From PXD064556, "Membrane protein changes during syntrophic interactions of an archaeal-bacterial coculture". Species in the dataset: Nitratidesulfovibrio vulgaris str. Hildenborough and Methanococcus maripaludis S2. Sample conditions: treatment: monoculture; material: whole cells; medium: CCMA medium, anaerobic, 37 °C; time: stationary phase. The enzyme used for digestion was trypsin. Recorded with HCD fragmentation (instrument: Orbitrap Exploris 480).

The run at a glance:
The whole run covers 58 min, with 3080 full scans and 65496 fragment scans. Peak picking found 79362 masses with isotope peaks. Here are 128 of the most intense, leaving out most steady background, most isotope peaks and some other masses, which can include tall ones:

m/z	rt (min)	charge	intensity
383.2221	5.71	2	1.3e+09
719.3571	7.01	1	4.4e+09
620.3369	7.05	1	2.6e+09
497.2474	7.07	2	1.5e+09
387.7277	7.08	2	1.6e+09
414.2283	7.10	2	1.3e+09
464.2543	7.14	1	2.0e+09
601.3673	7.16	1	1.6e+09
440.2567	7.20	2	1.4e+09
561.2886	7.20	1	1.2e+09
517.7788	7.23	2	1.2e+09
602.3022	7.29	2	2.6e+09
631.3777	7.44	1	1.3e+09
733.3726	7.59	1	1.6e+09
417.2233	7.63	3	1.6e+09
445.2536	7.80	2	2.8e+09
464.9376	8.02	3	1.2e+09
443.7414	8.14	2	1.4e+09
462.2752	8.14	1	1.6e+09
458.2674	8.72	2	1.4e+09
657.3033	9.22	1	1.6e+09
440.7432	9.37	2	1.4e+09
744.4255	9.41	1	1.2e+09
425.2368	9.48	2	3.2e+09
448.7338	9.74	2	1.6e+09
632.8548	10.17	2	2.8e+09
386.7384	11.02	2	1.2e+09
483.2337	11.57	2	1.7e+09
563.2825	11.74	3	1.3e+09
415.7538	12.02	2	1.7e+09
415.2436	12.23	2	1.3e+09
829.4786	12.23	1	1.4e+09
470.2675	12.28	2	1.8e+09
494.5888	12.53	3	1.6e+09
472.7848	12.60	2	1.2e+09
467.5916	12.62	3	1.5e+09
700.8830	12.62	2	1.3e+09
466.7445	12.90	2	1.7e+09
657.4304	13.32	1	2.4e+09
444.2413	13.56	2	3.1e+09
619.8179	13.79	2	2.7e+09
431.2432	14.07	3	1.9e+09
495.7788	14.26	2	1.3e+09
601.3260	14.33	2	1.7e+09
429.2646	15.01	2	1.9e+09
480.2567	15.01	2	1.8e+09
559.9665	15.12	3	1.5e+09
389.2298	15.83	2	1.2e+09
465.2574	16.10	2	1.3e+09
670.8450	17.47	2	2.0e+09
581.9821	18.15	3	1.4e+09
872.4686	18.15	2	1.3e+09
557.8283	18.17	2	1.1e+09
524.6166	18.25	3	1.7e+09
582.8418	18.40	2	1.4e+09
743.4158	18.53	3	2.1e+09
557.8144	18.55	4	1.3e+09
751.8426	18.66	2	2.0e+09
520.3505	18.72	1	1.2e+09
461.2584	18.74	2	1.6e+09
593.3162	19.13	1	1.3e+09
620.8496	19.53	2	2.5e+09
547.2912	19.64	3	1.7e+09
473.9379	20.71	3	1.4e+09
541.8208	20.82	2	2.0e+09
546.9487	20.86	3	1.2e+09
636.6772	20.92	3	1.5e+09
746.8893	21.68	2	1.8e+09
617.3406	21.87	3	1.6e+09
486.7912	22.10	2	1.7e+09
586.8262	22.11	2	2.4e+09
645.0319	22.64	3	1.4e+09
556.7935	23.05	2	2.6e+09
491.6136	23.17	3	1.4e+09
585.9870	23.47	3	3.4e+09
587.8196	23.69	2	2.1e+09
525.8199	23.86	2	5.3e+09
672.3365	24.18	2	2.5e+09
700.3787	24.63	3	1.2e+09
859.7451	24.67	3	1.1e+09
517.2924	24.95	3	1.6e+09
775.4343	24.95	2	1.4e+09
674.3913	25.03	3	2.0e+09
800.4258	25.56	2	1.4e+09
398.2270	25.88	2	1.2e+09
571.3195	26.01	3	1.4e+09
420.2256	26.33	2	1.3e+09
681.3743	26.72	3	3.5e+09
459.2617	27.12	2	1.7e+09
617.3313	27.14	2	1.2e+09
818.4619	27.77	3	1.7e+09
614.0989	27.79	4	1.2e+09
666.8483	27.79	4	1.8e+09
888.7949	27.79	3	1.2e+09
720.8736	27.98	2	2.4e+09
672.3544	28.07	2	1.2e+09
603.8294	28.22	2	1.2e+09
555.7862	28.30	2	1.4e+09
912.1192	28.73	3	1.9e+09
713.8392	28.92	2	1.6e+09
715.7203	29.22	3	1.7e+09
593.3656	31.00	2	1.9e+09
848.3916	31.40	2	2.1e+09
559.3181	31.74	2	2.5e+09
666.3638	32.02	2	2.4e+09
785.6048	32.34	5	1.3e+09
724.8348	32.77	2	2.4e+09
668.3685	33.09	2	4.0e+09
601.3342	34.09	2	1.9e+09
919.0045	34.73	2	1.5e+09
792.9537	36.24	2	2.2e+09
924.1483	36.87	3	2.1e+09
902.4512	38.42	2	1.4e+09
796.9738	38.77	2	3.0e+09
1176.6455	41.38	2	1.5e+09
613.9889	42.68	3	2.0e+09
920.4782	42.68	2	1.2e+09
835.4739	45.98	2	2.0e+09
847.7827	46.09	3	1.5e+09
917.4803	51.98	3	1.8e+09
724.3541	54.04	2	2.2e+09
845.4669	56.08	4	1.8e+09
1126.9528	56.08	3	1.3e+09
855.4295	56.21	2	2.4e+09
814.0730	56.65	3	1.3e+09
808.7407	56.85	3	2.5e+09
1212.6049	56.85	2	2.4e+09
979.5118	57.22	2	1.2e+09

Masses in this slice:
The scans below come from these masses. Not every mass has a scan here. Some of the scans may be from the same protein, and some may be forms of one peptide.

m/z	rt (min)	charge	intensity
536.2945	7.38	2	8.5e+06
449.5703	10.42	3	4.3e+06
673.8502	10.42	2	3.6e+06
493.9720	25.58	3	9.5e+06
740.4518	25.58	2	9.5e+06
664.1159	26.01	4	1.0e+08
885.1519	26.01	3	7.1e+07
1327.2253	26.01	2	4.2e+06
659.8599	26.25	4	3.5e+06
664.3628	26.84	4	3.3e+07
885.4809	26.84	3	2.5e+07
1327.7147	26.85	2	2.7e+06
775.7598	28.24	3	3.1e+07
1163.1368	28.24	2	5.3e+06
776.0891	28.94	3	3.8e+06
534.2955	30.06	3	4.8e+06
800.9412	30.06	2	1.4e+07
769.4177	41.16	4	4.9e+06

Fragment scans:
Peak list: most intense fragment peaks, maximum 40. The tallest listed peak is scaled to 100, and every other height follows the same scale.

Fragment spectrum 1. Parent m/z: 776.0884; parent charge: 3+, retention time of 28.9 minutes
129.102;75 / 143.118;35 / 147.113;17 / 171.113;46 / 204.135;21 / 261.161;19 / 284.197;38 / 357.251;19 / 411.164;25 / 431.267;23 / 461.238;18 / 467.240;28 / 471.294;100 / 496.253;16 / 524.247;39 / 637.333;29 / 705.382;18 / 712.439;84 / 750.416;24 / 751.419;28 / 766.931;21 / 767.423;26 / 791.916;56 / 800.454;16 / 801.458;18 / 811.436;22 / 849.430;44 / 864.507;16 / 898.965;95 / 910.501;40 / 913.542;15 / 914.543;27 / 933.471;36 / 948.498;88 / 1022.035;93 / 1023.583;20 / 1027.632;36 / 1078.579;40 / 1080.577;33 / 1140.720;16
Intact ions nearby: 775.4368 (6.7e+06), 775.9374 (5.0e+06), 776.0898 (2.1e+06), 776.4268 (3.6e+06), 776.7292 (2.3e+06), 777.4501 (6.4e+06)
Best hit: AVIFVVDGLGDRPDKN(+0.98)GNTPLK, probability 65%; or AVIFVVDGLGDRPDKNGN(+0.98)TPLK, probability 10%
The fragments leave the site open.
Annotation, taking the likeliest candidate:
| m/z | ion |
|---|---|
| 898.965 | y17++ |
| 1022.035 | y19++ |
| 948.498 | y18++ |
| 129.102 | y1-H2O+ |
| 791.916 | y15++ |
| 171.113 | b2+ |
| 1078.579 | y20++ |
| 284.197 | b3+ |
| 143.118 | a2+ |
| 914.543 | b9+ |
| 431.267 | b4+ |
| 261.161 | internal IF |
| 357.251 | y3+ |
| 461.238 | internal FVVD |
| 801.458 | b8+ |
| 147.113 | y1+ |

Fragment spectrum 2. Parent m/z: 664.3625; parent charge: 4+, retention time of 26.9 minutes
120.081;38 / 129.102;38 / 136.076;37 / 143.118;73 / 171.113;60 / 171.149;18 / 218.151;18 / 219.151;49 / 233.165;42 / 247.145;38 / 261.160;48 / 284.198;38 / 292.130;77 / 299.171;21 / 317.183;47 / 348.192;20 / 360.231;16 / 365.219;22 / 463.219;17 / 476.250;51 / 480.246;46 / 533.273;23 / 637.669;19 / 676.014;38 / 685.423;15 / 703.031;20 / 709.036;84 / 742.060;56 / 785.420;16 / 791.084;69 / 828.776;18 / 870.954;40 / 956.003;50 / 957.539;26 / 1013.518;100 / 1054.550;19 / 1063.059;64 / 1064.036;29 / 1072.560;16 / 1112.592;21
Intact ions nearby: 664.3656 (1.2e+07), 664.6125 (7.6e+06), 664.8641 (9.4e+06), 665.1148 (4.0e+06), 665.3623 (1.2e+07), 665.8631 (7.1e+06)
Best hit: AVIFVVDGLGDRPDKN(+0.98)GNTPLKEAK, probability 85%
Annotation:
| m/z | ion |
|---|---|
| 1013.518 | y19++ |
| 709.036 | y20+++ |
| 143.118 | a2+ |
| 791.084 | y22+++ |
| 1063.059 | y20++ |
| 171.113 | b2+ |
| 742.060 | y21+++ |
| 956.003 | y18++ |
| 219.151 | internal FV-CO |
| 261.160 | internal IF |
| 233.165 | internal IF-CO |
| 870.954 | y16++ |
| 247.145 | internal FV |
| 676.014 | y19+++ |
| 120.081 | immonium F |
| 129.102 | y1-H2O+ |
| 284.198 | b3+ |
| 957.539 | y9+ |
| 1112.592 | y21++ |
| 637.669 | y18+++ |
| 1054.550 | y10-H2O+ |
| 218.151 | y2+ |
| 828.776 | y23+++ |
| 1072.560 | y10+ |
| 360.231 | internal VIF |
| 685.423 | y6+ |

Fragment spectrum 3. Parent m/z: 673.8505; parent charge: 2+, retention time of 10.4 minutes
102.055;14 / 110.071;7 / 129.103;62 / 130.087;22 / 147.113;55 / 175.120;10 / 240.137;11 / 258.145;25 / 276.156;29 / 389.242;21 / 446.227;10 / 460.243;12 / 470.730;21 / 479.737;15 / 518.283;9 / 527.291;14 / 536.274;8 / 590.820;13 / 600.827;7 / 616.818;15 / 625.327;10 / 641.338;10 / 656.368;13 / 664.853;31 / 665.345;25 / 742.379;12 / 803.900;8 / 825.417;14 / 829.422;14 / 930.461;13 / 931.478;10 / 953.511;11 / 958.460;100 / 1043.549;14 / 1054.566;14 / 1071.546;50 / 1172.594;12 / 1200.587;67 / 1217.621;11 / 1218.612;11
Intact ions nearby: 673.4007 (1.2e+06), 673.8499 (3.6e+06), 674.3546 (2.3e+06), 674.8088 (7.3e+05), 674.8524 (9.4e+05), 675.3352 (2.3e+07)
Best hit: AGRIENTSELEK, probability 99%
Annotation:
| m/z | ion |
|---|---|
| 958.460 | b9+ |
| 1200.587 | b11+ |
| 129.103 | y1-H2O+ |
| 147.113 | y1+ |
| 1071.546 | b10+ |
| 664.853 | prec-H2O++ |
| 276.156 | y2+ |
| 665.345 | prec-NH3++ |
| 258.145 | y2-H2O+ |
| 130.087 | y1-NH3+ |
| 389.242 | y3+ |
| 470.730 | b9-H2O++ |
| 479.737 | b9++ |
| 1043.549 | a10+ |
| 829.422 | b8+ |
| 102.055 | immonium E |
| 527.291 | b5+ |
| 930.461 | a9+ |
| 742.379 | b7+ |
| 1172.594 | a11+ |
| 641.338 | b6+ |
| 518.283 | y4+ |
| 536.274 | b10++ |

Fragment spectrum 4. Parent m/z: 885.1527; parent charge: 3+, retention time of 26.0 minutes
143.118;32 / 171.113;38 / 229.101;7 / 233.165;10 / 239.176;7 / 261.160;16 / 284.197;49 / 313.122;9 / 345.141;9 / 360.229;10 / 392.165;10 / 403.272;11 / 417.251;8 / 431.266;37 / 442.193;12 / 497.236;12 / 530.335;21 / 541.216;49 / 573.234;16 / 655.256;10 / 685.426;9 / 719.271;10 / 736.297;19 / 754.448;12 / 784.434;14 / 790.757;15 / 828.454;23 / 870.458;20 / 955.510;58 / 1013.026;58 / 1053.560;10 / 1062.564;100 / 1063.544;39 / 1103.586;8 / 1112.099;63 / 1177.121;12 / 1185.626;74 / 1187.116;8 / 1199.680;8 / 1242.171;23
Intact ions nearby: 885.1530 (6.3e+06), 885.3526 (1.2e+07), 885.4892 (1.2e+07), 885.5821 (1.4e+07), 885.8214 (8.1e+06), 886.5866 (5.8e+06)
Compared with scan 2, the neutral mass is about 0.98 Da lighter. Recurring here: that scan's b2+, b3+ and y6+. Moved by the same mass, divided by the ion's charge: that scan's y16++ to 870.458, y18++ to 955.510, y19++ to 1013.026, y20++ to 1062.564, y21++ to 1112.099.
Best hit: AVIFVVDGLGDRPDKNGNTPLKEAK, probability 90%
Annotation:
| m/z | ion |
|---|---|
| 1062.564 | y20++ |
| 1185.626 | y22++ |
| 1112.099 | y21++ |
| 1013.026 | y19++ |
| 955.510 | y18++ |
| 284.197 | b3+ |
| 171.113 | b2+ |
| 431.266 | b4+ |
| 143.118 | a2+ |
| 1242.171 | y23++ |
| 828.454 | y23+++ |
| 530.335 | b5+ |
| 870.458 | y16++ |
| 261.160 | internal IF |
| 790.757 | y22+++ |
| 784.434 | y14++ |
| 1177.121 | y22-NH3++ |
| 403.272 | a4+ |
| 360.229 | internal VIF |
| 233.165 | internal IF-CO |
| 685.426 | y6+ |
| 1199.680 | y11+ |
| 1103.586 | y21-NH3++ |

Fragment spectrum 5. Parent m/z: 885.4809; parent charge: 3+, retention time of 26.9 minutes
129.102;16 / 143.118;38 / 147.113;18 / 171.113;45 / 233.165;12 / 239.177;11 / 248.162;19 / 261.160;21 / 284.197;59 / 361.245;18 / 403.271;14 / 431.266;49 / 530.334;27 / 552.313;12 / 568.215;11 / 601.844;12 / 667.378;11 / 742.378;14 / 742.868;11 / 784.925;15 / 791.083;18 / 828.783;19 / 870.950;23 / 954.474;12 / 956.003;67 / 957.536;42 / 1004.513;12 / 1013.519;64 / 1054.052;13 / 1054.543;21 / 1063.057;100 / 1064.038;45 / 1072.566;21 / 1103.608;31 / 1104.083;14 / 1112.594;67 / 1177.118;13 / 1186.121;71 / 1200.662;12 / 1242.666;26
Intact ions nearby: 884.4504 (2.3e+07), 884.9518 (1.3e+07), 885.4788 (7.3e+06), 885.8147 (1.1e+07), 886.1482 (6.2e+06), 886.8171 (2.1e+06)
Same neutral mass as scan 2, at another charge and at about the same time. Shared peaks include that scan's y9+, y10+, y16++, y18++, y19++, y20++, y21++ and y22+++.
Best hit: AVIFVVDGLGDRPDKN(+0.98)GNTPLKEAK, probability 98%
Annotation:
| m/z | ion |
|---|---|
| 1063.057 | y20++ |
| 1186.121 | y22++ |
| 1112.594 | y21++ |
| 956.003 | y18++ |
| 1013.519 | y19++ |
| 284.197 | b3+ |
| 431.266 | b4+ |
| 171.113 | b2+ |
| 957.536 | y9+ |
| 143.118 | a2+ |
| 530.334 | b5+ |
| 870.950 | y16++ |
| 1072.566 | y10+ |
| 261.160 | internal IF |
| 791.083 | y22+++ |
| 147.113 | y1+ |
| 129.102 | y1-H2O+ |
| 784.925 | y14++ |
| 403.271 | a4+ |
| 1177.118 | y22-H2O++ |
| 1054.052 | y20-H2O++ |
| 233.165 | internal IF-CO |
| 1004.513 | y19-H2O++ |
| 1200.662 | y11+ |

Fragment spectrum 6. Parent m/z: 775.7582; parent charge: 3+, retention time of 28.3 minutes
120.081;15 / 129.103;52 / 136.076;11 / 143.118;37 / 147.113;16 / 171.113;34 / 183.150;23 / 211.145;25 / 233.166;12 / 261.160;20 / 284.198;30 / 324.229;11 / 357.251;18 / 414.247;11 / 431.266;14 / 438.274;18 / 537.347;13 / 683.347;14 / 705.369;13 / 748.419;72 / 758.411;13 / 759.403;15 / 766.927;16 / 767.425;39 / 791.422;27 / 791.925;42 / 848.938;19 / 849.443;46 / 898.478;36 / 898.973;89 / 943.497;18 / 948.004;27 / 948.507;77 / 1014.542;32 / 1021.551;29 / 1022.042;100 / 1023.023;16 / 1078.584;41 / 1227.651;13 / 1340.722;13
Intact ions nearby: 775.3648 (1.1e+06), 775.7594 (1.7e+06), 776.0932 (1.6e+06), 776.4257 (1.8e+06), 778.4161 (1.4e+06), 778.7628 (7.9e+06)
Compared with scan 4, this peptide measures about 328.18 Da lighter. Recurring here: scan 4's b2+, b3+ and b4+. Moved by the same mass, divided by the ion's charge: scan 4's y6+ to 357.251 (y3+ here), y18++ to 791.422 (y15++ here), y19++ to 848.938 (y16++ here), y20++ to 898.478 (y17++ here), y21++ to 948.004 (y18++ here).
Best hit: AVIFVVDGLGDRPDKNGNTPLK, probability 90%
Annotation:
| m/z | ion |
|---|---|
| 129.103 | y1-H2O+ |
| 791.925 | b15++ |
| 143.118 | a2+ |
| 898.478 | y17++ |
| 171.113 | b2+ |
| 284.198 | b3+ |
| 948.004 | y18++ |
| 791.422 | y15++ |
| 848.938 | y16++ |
| 357.251 | y3+ |
| 147.113 | y1+ |
| 120.081 | immonium F |
| 431.266 | b4+ |

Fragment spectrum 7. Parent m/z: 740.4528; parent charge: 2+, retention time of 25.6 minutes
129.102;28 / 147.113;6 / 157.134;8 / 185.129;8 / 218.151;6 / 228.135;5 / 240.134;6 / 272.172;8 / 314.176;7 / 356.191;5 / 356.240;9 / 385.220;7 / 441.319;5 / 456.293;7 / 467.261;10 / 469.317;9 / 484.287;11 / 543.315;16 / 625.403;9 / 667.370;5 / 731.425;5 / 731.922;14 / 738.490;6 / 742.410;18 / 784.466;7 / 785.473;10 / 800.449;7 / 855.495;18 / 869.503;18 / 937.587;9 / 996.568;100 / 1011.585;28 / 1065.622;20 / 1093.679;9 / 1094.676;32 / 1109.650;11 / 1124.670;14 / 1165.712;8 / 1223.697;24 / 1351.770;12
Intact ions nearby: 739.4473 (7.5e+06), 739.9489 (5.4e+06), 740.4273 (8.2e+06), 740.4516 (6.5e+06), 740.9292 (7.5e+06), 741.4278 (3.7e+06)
Best hit: KKNLPVANMIVPR, probability 90%
Annotation:
| m/z | ion |
|---|---|
| 996.568 | b9+ |
| 1223.697 | y11+ |
| 1109.650 | b10+ |
| 272.172 | y2+ |
| 800.449 | y7+ |

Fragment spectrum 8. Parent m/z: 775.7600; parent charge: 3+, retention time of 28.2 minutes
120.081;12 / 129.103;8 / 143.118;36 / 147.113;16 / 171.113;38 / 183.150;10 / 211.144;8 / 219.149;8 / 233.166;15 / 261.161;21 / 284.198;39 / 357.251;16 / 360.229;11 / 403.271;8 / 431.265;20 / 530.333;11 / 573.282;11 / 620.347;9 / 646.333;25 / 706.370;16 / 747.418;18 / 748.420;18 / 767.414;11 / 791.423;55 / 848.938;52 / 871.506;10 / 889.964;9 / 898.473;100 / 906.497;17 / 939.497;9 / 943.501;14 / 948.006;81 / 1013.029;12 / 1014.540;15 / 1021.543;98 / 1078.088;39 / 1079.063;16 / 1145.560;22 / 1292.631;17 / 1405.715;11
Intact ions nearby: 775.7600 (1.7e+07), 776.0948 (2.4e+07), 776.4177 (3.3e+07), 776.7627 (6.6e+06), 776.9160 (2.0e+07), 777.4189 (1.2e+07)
The same precursor as scan 6 and at about the same time. Recurring here: that scan's b2+, b3+, b4+, y1+, y3+, y15++, y17++ and y18++.
Best hit: AVIFVVDGLGDRPDKNGNTPLK, probability 99%
Annotation:
| m/z | ion |
|---|---|
| 898.473 | y17++ |
| 1021.543 | y19++ |
| 948.006 | y18++ |
| 791.423 | y15++ |
| 284.198 | b3+ |
| 1078.088 | y20++ |
| 171.113 | b2+ |
| 143.118 | a2+ |
| 431.265 | b4+ |
| 357.251 | y3+ |
| 147.113 | y1+ |
| 706.370 | y13++ |
| 1013.029 | y19-NH3++ |
| 120.081 | immonium F |
| 530.333 | b5+ |
| 360.229 | internal VIF |
| 871.506 | y8+ |
| 183.150 | internal PL-CO |
| 889.964 | y17-NH3++ |
| 939.497 | y18-NH3++ |
| 620.347 | y11++ |
| 211.144 | internal PL |
| 129.103 | y1-H2O+ |
| 403.271 | a4+ |
Another precursor seems to contribute: FLRNDPTVSDFIK (2+, m/z 776.42): b2+ 261.161, b5+ 646.333, y8+ 906.497, b8+ 943.501, b10+ 1145.560, b11+ 1292.631, b12+ 1405.715

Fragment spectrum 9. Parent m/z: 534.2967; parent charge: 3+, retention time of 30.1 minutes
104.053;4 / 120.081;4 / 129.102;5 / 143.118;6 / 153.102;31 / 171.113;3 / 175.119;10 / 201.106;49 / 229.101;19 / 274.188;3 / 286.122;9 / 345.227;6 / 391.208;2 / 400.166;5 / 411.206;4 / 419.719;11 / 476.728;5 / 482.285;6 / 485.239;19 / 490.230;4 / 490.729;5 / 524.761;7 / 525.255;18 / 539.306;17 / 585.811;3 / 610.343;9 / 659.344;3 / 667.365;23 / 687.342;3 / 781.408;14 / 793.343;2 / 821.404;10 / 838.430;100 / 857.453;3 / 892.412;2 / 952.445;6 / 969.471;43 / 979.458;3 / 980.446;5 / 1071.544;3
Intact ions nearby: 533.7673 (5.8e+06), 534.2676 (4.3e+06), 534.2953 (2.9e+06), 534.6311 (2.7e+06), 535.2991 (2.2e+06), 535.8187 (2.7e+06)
Compared with scan 8, the neutral mass is about 724.39 Da lighter. Shared peaks include that scan's b2+. Shifted by that mass, divided by the ion's charge: that scan's y18++ to 585.811 (y11++ here), y19++ to 659.344 (y12++ here).
Best hit: AVIFVVDGLGDRPDK, probability 90%
Annotation:
| m/z | ion |
|---|---|
| 153.102 | b2-H2O+ |
| 143.118 | a2+ |
| 129.102 | y1-H2O+ |
| 120.081 | immonium F |
| 1071.544 | y10+ |
| 857.453 | y8+ |
| 171.113 | b2+ |
| 659.344 | y12++ |
| 687.342 | y6+ |
| 585.811 | y11++ |

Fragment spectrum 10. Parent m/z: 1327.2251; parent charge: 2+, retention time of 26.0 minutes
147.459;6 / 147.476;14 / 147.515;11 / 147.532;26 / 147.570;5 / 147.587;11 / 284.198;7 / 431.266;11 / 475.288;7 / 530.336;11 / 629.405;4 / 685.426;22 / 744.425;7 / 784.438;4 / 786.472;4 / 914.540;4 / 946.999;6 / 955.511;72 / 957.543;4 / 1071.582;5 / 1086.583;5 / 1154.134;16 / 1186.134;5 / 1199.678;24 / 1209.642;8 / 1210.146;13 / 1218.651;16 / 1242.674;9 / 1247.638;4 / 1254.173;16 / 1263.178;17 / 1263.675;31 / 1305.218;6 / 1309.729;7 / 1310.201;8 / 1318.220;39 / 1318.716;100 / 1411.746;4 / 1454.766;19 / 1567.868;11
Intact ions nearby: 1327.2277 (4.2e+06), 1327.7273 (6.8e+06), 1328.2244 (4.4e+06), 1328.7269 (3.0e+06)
Same neutral mass as scan 4, in a different charge state and at about the same time. The peaks in common include scan 4's b3+, b4+, b5+, y6+, y11+, y14++ and y18++.
Best hit: AVIFVVDGLGDRPDKNGNTPLKEAK, probability 99%
Annotation:
| m/z | ion |
|---|---|
| 1318.716 | prec-NH3++ |
| 955.511 | y18++ |
| 1318.220 | prec-H2O++ |
| 1199.678 | y11+ |
| 685.426 | y6+ |
| 1454.766 | b14+ |
| 1154.134 | b22++ |
| 1254.173 | b24++ |
| 1218.651 | b23++ |
| 1210.146 | b23-NH3++ |
| 530.336 | b5+ |
| 1567.868 | y14+ |
| 431.266 | b4+ |
| 1242.674 | b12+ |
| 1209.642 | b23-H2O++ |
| 744.425 | b7+ |
| 475.288 | y4+ |
| 284.198 | b3+ |
| 946.999 | y18-NH3++ |
| 1071.582 | y10+ |
| 1086.583 | b11+ |
| 957.543 | y9+ |
| 1411.746 | y13+ |
| 629.405 | b6+ |
| 784.438 | y14++ |
| 786.472 | y7+ |
| 914.540 | b9+ |

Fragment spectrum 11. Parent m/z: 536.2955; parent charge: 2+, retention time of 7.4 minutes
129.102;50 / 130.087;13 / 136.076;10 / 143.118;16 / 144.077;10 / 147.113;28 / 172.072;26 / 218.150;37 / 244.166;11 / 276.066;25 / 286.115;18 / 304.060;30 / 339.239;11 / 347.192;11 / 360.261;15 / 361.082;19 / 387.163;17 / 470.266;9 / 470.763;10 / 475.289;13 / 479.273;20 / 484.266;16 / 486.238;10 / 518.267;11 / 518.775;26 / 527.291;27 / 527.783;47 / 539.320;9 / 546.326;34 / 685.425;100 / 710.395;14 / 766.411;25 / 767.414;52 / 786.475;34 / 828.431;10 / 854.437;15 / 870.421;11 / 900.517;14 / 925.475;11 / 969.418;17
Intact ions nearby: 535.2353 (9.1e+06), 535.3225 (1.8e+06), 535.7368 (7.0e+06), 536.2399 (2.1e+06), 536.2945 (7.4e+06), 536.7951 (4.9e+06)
Relative to scan 10, the neutral mass is about 1581.86 Da lighter. The peaks in common include scan 10's y4+, y6+ and y7+.
Best hit: NGNTPLKEAK, probability 99%
Annotation:
| m/z | ion |
|---|---|
| 685.425 | y6+ |
| 129.102 | y1-H2O+ |
| 527.783 | prec-NH3++ |
| 218.150 | y2+ |
| 786.475 | y7+ |
| 147.113 | y1+ |
| 527.291 | prec-H2O++ |
| 172.072 | b2+ |
| 479.273 | y9++ |
| 286.115 | b3+ |
| 387.163 | b4+ |
| 854.437 | b8+ |
| 900.517 | y8+ |
| 130.087 | y1-NH3+ |
| 475.289 | y4+ |
| 347.192 | y3+ |
| 339.239 | internal PLK |
| 925.475 | b9+ |
| 144.077 | a2+ |
| 470.763 | y9-NH3++ |
| 539.320 | internal PLKEA |
| 470.266 | y9-H2O++ |

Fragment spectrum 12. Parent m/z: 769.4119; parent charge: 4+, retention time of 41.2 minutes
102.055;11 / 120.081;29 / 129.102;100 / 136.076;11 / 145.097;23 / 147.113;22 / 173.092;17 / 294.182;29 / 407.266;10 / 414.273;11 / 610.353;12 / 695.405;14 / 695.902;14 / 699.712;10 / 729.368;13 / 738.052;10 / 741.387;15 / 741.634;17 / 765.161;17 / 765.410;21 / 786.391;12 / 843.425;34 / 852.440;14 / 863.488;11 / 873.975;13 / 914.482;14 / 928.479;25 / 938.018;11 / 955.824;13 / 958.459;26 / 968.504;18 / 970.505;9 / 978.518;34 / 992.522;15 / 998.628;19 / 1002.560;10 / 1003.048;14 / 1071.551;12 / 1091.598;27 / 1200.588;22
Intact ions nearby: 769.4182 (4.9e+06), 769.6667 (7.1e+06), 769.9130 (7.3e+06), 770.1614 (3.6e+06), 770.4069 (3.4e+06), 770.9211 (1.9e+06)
Against scan 3, the neutral mass is about 1727.93 Da heavier. Recurring here: that scan's b9+, b10+, b11+ and y1+.
Best hit: AGRIENTSELEKELDGLKIDDVEIIFK, probability 99%
Annotation:
| m/z | ion |
|---|---|
| 129.102 | y1-H2O+ |
| 978.518 | y8+ |
| 843.425 | b15++ |
| 294.182 | y2+ |
| 120.081 | immonium F |
| 1091.598 | y9+ |
| 958.459 | b9+ |
| 928.479 | b17++ |
| 147.113 | y1+ |
| 1200.588 | b11+ |
| 765.410 | prec-NH3++++ isotope |
| 765.161 | prec-NH3++++ |
| 992.522 | b18++ |
| 695.902 | y12++ isotope |
| 695.405 | y12++ |
| 852.440 | b23+++ |
| 729.368 | b13++ |
| 873.975 | y15++ |
| 1071.551 | b10+ |
| 610.353 | y10++ |
| 938.018 | y16++ |
| 102.055 | immonium E |
| 863.488 | y7+ |
| 699.712 | b19+++ |
| 1002.560 | y17++ |
| 738.052 | b20+++ |
| 407.266 | y3+ |

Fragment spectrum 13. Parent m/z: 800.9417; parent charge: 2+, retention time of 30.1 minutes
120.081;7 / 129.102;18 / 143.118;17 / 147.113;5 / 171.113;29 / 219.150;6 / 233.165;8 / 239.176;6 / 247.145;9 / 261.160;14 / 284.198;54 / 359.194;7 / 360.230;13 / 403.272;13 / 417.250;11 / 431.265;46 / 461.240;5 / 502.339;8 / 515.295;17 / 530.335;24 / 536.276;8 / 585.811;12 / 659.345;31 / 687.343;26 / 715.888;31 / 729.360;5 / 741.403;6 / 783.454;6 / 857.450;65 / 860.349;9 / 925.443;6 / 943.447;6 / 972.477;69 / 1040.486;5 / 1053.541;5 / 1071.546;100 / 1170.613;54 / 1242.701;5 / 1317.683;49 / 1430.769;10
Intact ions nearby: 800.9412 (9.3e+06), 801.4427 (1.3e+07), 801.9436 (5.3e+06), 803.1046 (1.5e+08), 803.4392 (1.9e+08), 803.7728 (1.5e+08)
The same neutral mass as scan 9, at another charge and at about the same time. Recurring here: that scan's b2+, y6+, y8+, y10+, y11++ and y12++.
Best hit: AVIFVVDGLGDRPDK, probability 99%
Annotation:
| m/z | ion |
|---|---|
| 1071.546 | y10+ |
| 972.477 | y9+ |
| 857.450 | y8+ |
| 284.198 | b3+ |
| 1170.613 | y11+ |
| 1317.683 | y12+ |
| 431.265 | b4+ |
| 715.888 | y13++ |
| 659.345 | y12++ |
| 171.113 | b2+ |
| 687.343 | y6+ |
| 530.335 | b5+ |
| 129.102 | y1-H2O+ |
| 143.118 | a2+ |
| 515.295 | y4+ |
| 261.160 | internal IF |
| 360.230 | internal VIF |
| 403.272 | a4+ |
| 585.811 | y11++ |
| 1430.769 | y13+ |
| 247.145 | internal FV |
| 502.339 | a5+ |
| 233.165 | internal IF-CO |
| 536.276 | y10++ |
| 359.194 | y3+ |
| 120.081 | immonium F |
| 219.150 | internal FV-CO |
| 1053.541 | y10-H2O+ |
| 147.113 | y1+ |
| 461.240 | internal FVVD |

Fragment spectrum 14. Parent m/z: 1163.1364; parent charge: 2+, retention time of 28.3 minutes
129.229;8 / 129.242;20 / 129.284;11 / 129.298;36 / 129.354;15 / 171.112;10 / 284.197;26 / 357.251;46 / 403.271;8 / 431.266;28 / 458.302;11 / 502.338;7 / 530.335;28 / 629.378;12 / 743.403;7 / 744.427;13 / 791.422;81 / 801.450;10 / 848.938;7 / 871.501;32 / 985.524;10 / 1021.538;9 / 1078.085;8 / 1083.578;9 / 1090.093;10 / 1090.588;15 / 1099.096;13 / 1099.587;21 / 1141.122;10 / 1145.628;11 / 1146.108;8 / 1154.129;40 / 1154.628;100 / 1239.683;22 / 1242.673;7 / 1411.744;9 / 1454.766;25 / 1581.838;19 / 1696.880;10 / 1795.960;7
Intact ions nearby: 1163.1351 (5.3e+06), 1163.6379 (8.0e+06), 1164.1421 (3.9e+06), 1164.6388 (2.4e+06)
The same neutral mass as scan 8, in a different charge state and at about the same time. Recurring here: scan 8's b3+, b4+, b5+, y3+, y8+, y15++, y19++ and y20++.
Best hit: AVIFVVDGLGDRPDKNGNTPLK, probability 99%
Annotation:
| m/z | ion |
|---|---|
| 1154.628 | prec-NH3++ |
| 791.422 | y15++ |
| 357.251 | y3+ |
| 1154.129 | prec-H2O++ |
| 871.501 | y8+ |
| 530.335 | b5+ |
| 431.266 | b4+ |
| 284.197 | b3+ |
| 1454.766 | b14+ |
| 1239.683 | y11+ |
| 1581.838 | y15+ |
| 1090.588 | b21++ isotope |
| 744.427 | b7+ |
| 458.302 | y4+ |
| 1090.093 | b21++ |
| 1696.880 | b16+ |
| 801.450 | b8+ |
| 171.112 | b2+ |
| 1021.538 | y19++ |
| 1411.744 | y13+ |
| 1083.578 | y10+ |
| 1078.085 | y20++ |
| 403.271 | a4+ |
| 502.338 | a5+ |
| 743.403 | y7+ |
| 1242.673 | b12+ |

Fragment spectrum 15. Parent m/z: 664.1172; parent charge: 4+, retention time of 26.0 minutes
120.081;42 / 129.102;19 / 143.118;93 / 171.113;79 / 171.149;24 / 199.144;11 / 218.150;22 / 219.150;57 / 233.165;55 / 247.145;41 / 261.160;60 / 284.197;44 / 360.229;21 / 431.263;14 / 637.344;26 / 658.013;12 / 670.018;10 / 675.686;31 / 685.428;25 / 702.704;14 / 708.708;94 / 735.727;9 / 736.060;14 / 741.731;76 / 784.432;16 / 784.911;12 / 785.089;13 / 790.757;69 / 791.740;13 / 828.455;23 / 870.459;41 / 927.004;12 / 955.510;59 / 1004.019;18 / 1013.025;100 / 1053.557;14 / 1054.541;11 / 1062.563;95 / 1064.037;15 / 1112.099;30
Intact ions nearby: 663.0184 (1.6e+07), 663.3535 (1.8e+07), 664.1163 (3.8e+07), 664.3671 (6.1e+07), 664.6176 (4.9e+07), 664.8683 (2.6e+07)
The same neutral mass as scan 4, in a different charge state and at about the same time. The peaks in common include that scan's y14++, y16++, y18++, y19++, y20++, y21++, y22+++ and y23+++.
Best hit: AVIFVVDGLGDRPDKNGNTPLKEAK, probability 90%
Annotation:
| m/z | ion |
|---|---|
| 1013.025 | y19++ |
| 1062.563 | y20++ |
| 708.708 | y20+++ |
| 143.118 | a2+ |
| 171.113 | b2+ |
| 741.731 | y21+++ |
| 790.757 | y22+++ |
| 261.160 | internal IF |
| 955.510 | y18++ |
| 219.150 | internal FV-CO |
| 233.165 | internal IF-CO |
| 284.197 | b3+ |
| 120.081 | immonium F |
| 247.145 | internal FV |
| 870.459 | y16++ |
| 675.686 | y19+++ |
| 1112.099 | y21++ |
| 637.344 | y18+++ |
| 685.428 | y6+ |
| 171.149 | internal VV-CO |
| 828.455 | y23+++ |
| 218.150 | y2+ |
| 360.229 | internal VIF |
| 129.102 | y1-H2O+ |
| 1004.019 | y19-H2O++ |
| 784.432 | y14++ |
| 431.263 | b4+ |
| 927.004 | y17++ |
| 199.144 | internal VV |

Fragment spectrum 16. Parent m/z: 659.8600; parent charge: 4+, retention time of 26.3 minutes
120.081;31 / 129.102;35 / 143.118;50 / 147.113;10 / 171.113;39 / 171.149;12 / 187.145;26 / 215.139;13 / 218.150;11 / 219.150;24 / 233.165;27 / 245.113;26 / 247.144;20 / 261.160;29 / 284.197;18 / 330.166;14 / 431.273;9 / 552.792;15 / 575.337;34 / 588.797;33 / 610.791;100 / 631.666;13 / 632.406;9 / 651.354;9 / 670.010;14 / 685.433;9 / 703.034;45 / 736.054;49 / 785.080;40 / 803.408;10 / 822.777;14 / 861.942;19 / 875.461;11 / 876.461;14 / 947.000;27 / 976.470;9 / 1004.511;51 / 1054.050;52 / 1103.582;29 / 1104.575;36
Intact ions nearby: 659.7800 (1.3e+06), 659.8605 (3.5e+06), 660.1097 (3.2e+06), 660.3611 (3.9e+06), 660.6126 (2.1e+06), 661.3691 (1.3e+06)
Best hit: AVIFVVDGLGDRPDKNGN(-17.03)TPLKEAK, probability 20%; or AVIFVVDGLGDRPDKN(-17.03)GNTPLKEAK, probability 20%
The fragments leave the site open.
Annotation, taking the likeliest candidate:
| m/z | ion |
|---|---|
| 1054.050 | y20++ |
| 1004.511 | y19++ |
| 143.118 | a2+ |
| 736.054 | y21+++ |
| 703.034 | y20+++ |
| 785.080 | y22+++ |
| 171.113 | b2+ |
| 129.102 | y1-H2O+ |
| 120.081 | immonium F |
| 261.160 | internal IF |
| 1103.582 | y21++ |
| 233.165 | internal IF-CO |
| 947.000 | y18++ |
| 219.150 | internal FV-CO |
| 247.144 | internal FV |
| 861.942 | y16++ |
| 284.197 | b3+ |
| 670.010 | y19+++ |
| 822.777 | y23+++ |
| 330.166 | y3-NH3+ |
| 631.666 | y18+++ |
| 218.150 | y2+ |
| 147.113 | y1+ |
| 431.273 | b4+ |
| 685.433 | y6+ |

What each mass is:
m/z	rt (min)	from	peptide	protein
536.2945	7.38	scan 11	NGNTPLKEAK	apgM
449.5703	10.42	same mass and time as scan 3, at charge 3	AGRIENTSELEK	apgM
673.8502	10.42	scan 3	AGRIENTSELEK	apgM
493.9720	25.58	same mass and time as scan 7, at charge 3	KKNLPVANMIVPR	a variant or close relative of apgM
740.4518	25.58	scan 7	KKNLPVANMIVPR	a variant or close relative of apgM
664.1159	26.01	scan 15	AVIFVVDGLGDRPDKNGNTPLKEAK	apgM
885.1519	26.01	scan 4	AVIFVVDGLGDRPDKNGNTPLKEAK	apgM
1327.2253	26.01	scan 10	AVIFVVDGLGDRPDKNGNTPLKEAK	apgM
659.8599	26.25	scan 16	AVIFVVDGLGDRPDKNGN(-17.03)TPLKEAK (only a guess)	apgM, if the peptide is right
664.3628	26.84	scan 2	AVIFVVDGLGDRPDKN(+0.98)GNTPLKEAK	apgM
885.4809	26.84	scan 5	AVIFVVDGLGDRPDKN(+0.98)GNTPLKEAK	apgM
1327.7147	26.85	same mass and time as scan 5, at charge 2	AVIFVVDGLGDRPDKN(+0.98)GNTPLKEAK	apgM
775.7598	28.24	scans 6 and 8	AVIFVVDGLGDRPDKNGNTPLK	apgM
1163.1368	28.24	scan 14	AVIFVVDGLGDRPDKNGNTPLK	apgM
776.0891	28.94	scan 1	AVIFVVDGLGDRPDKN(+0.98)GNTPLK (uncertain)	apgM, if the peptide is right
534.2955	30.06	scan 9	AVIFVVDGLGDRPDK	apgM
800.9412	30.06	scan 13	AVIFVVDGLGDRPDK	apgM
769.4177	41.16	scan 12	AGRIENTSELEKELDGLKIDDVEIIFK	apgM

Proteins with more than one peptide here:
- Scans 2, 3, 4, 5, 6, 7, 8, 9, 10, 11, 12, 13, 14 and 15: 7 peptides of 2,3-bisphosphoglycerate-independent phosphoglycerate mutase (apgM, Q6LXB3) or of its close relatives. Scans 1 and 16 may belong here too.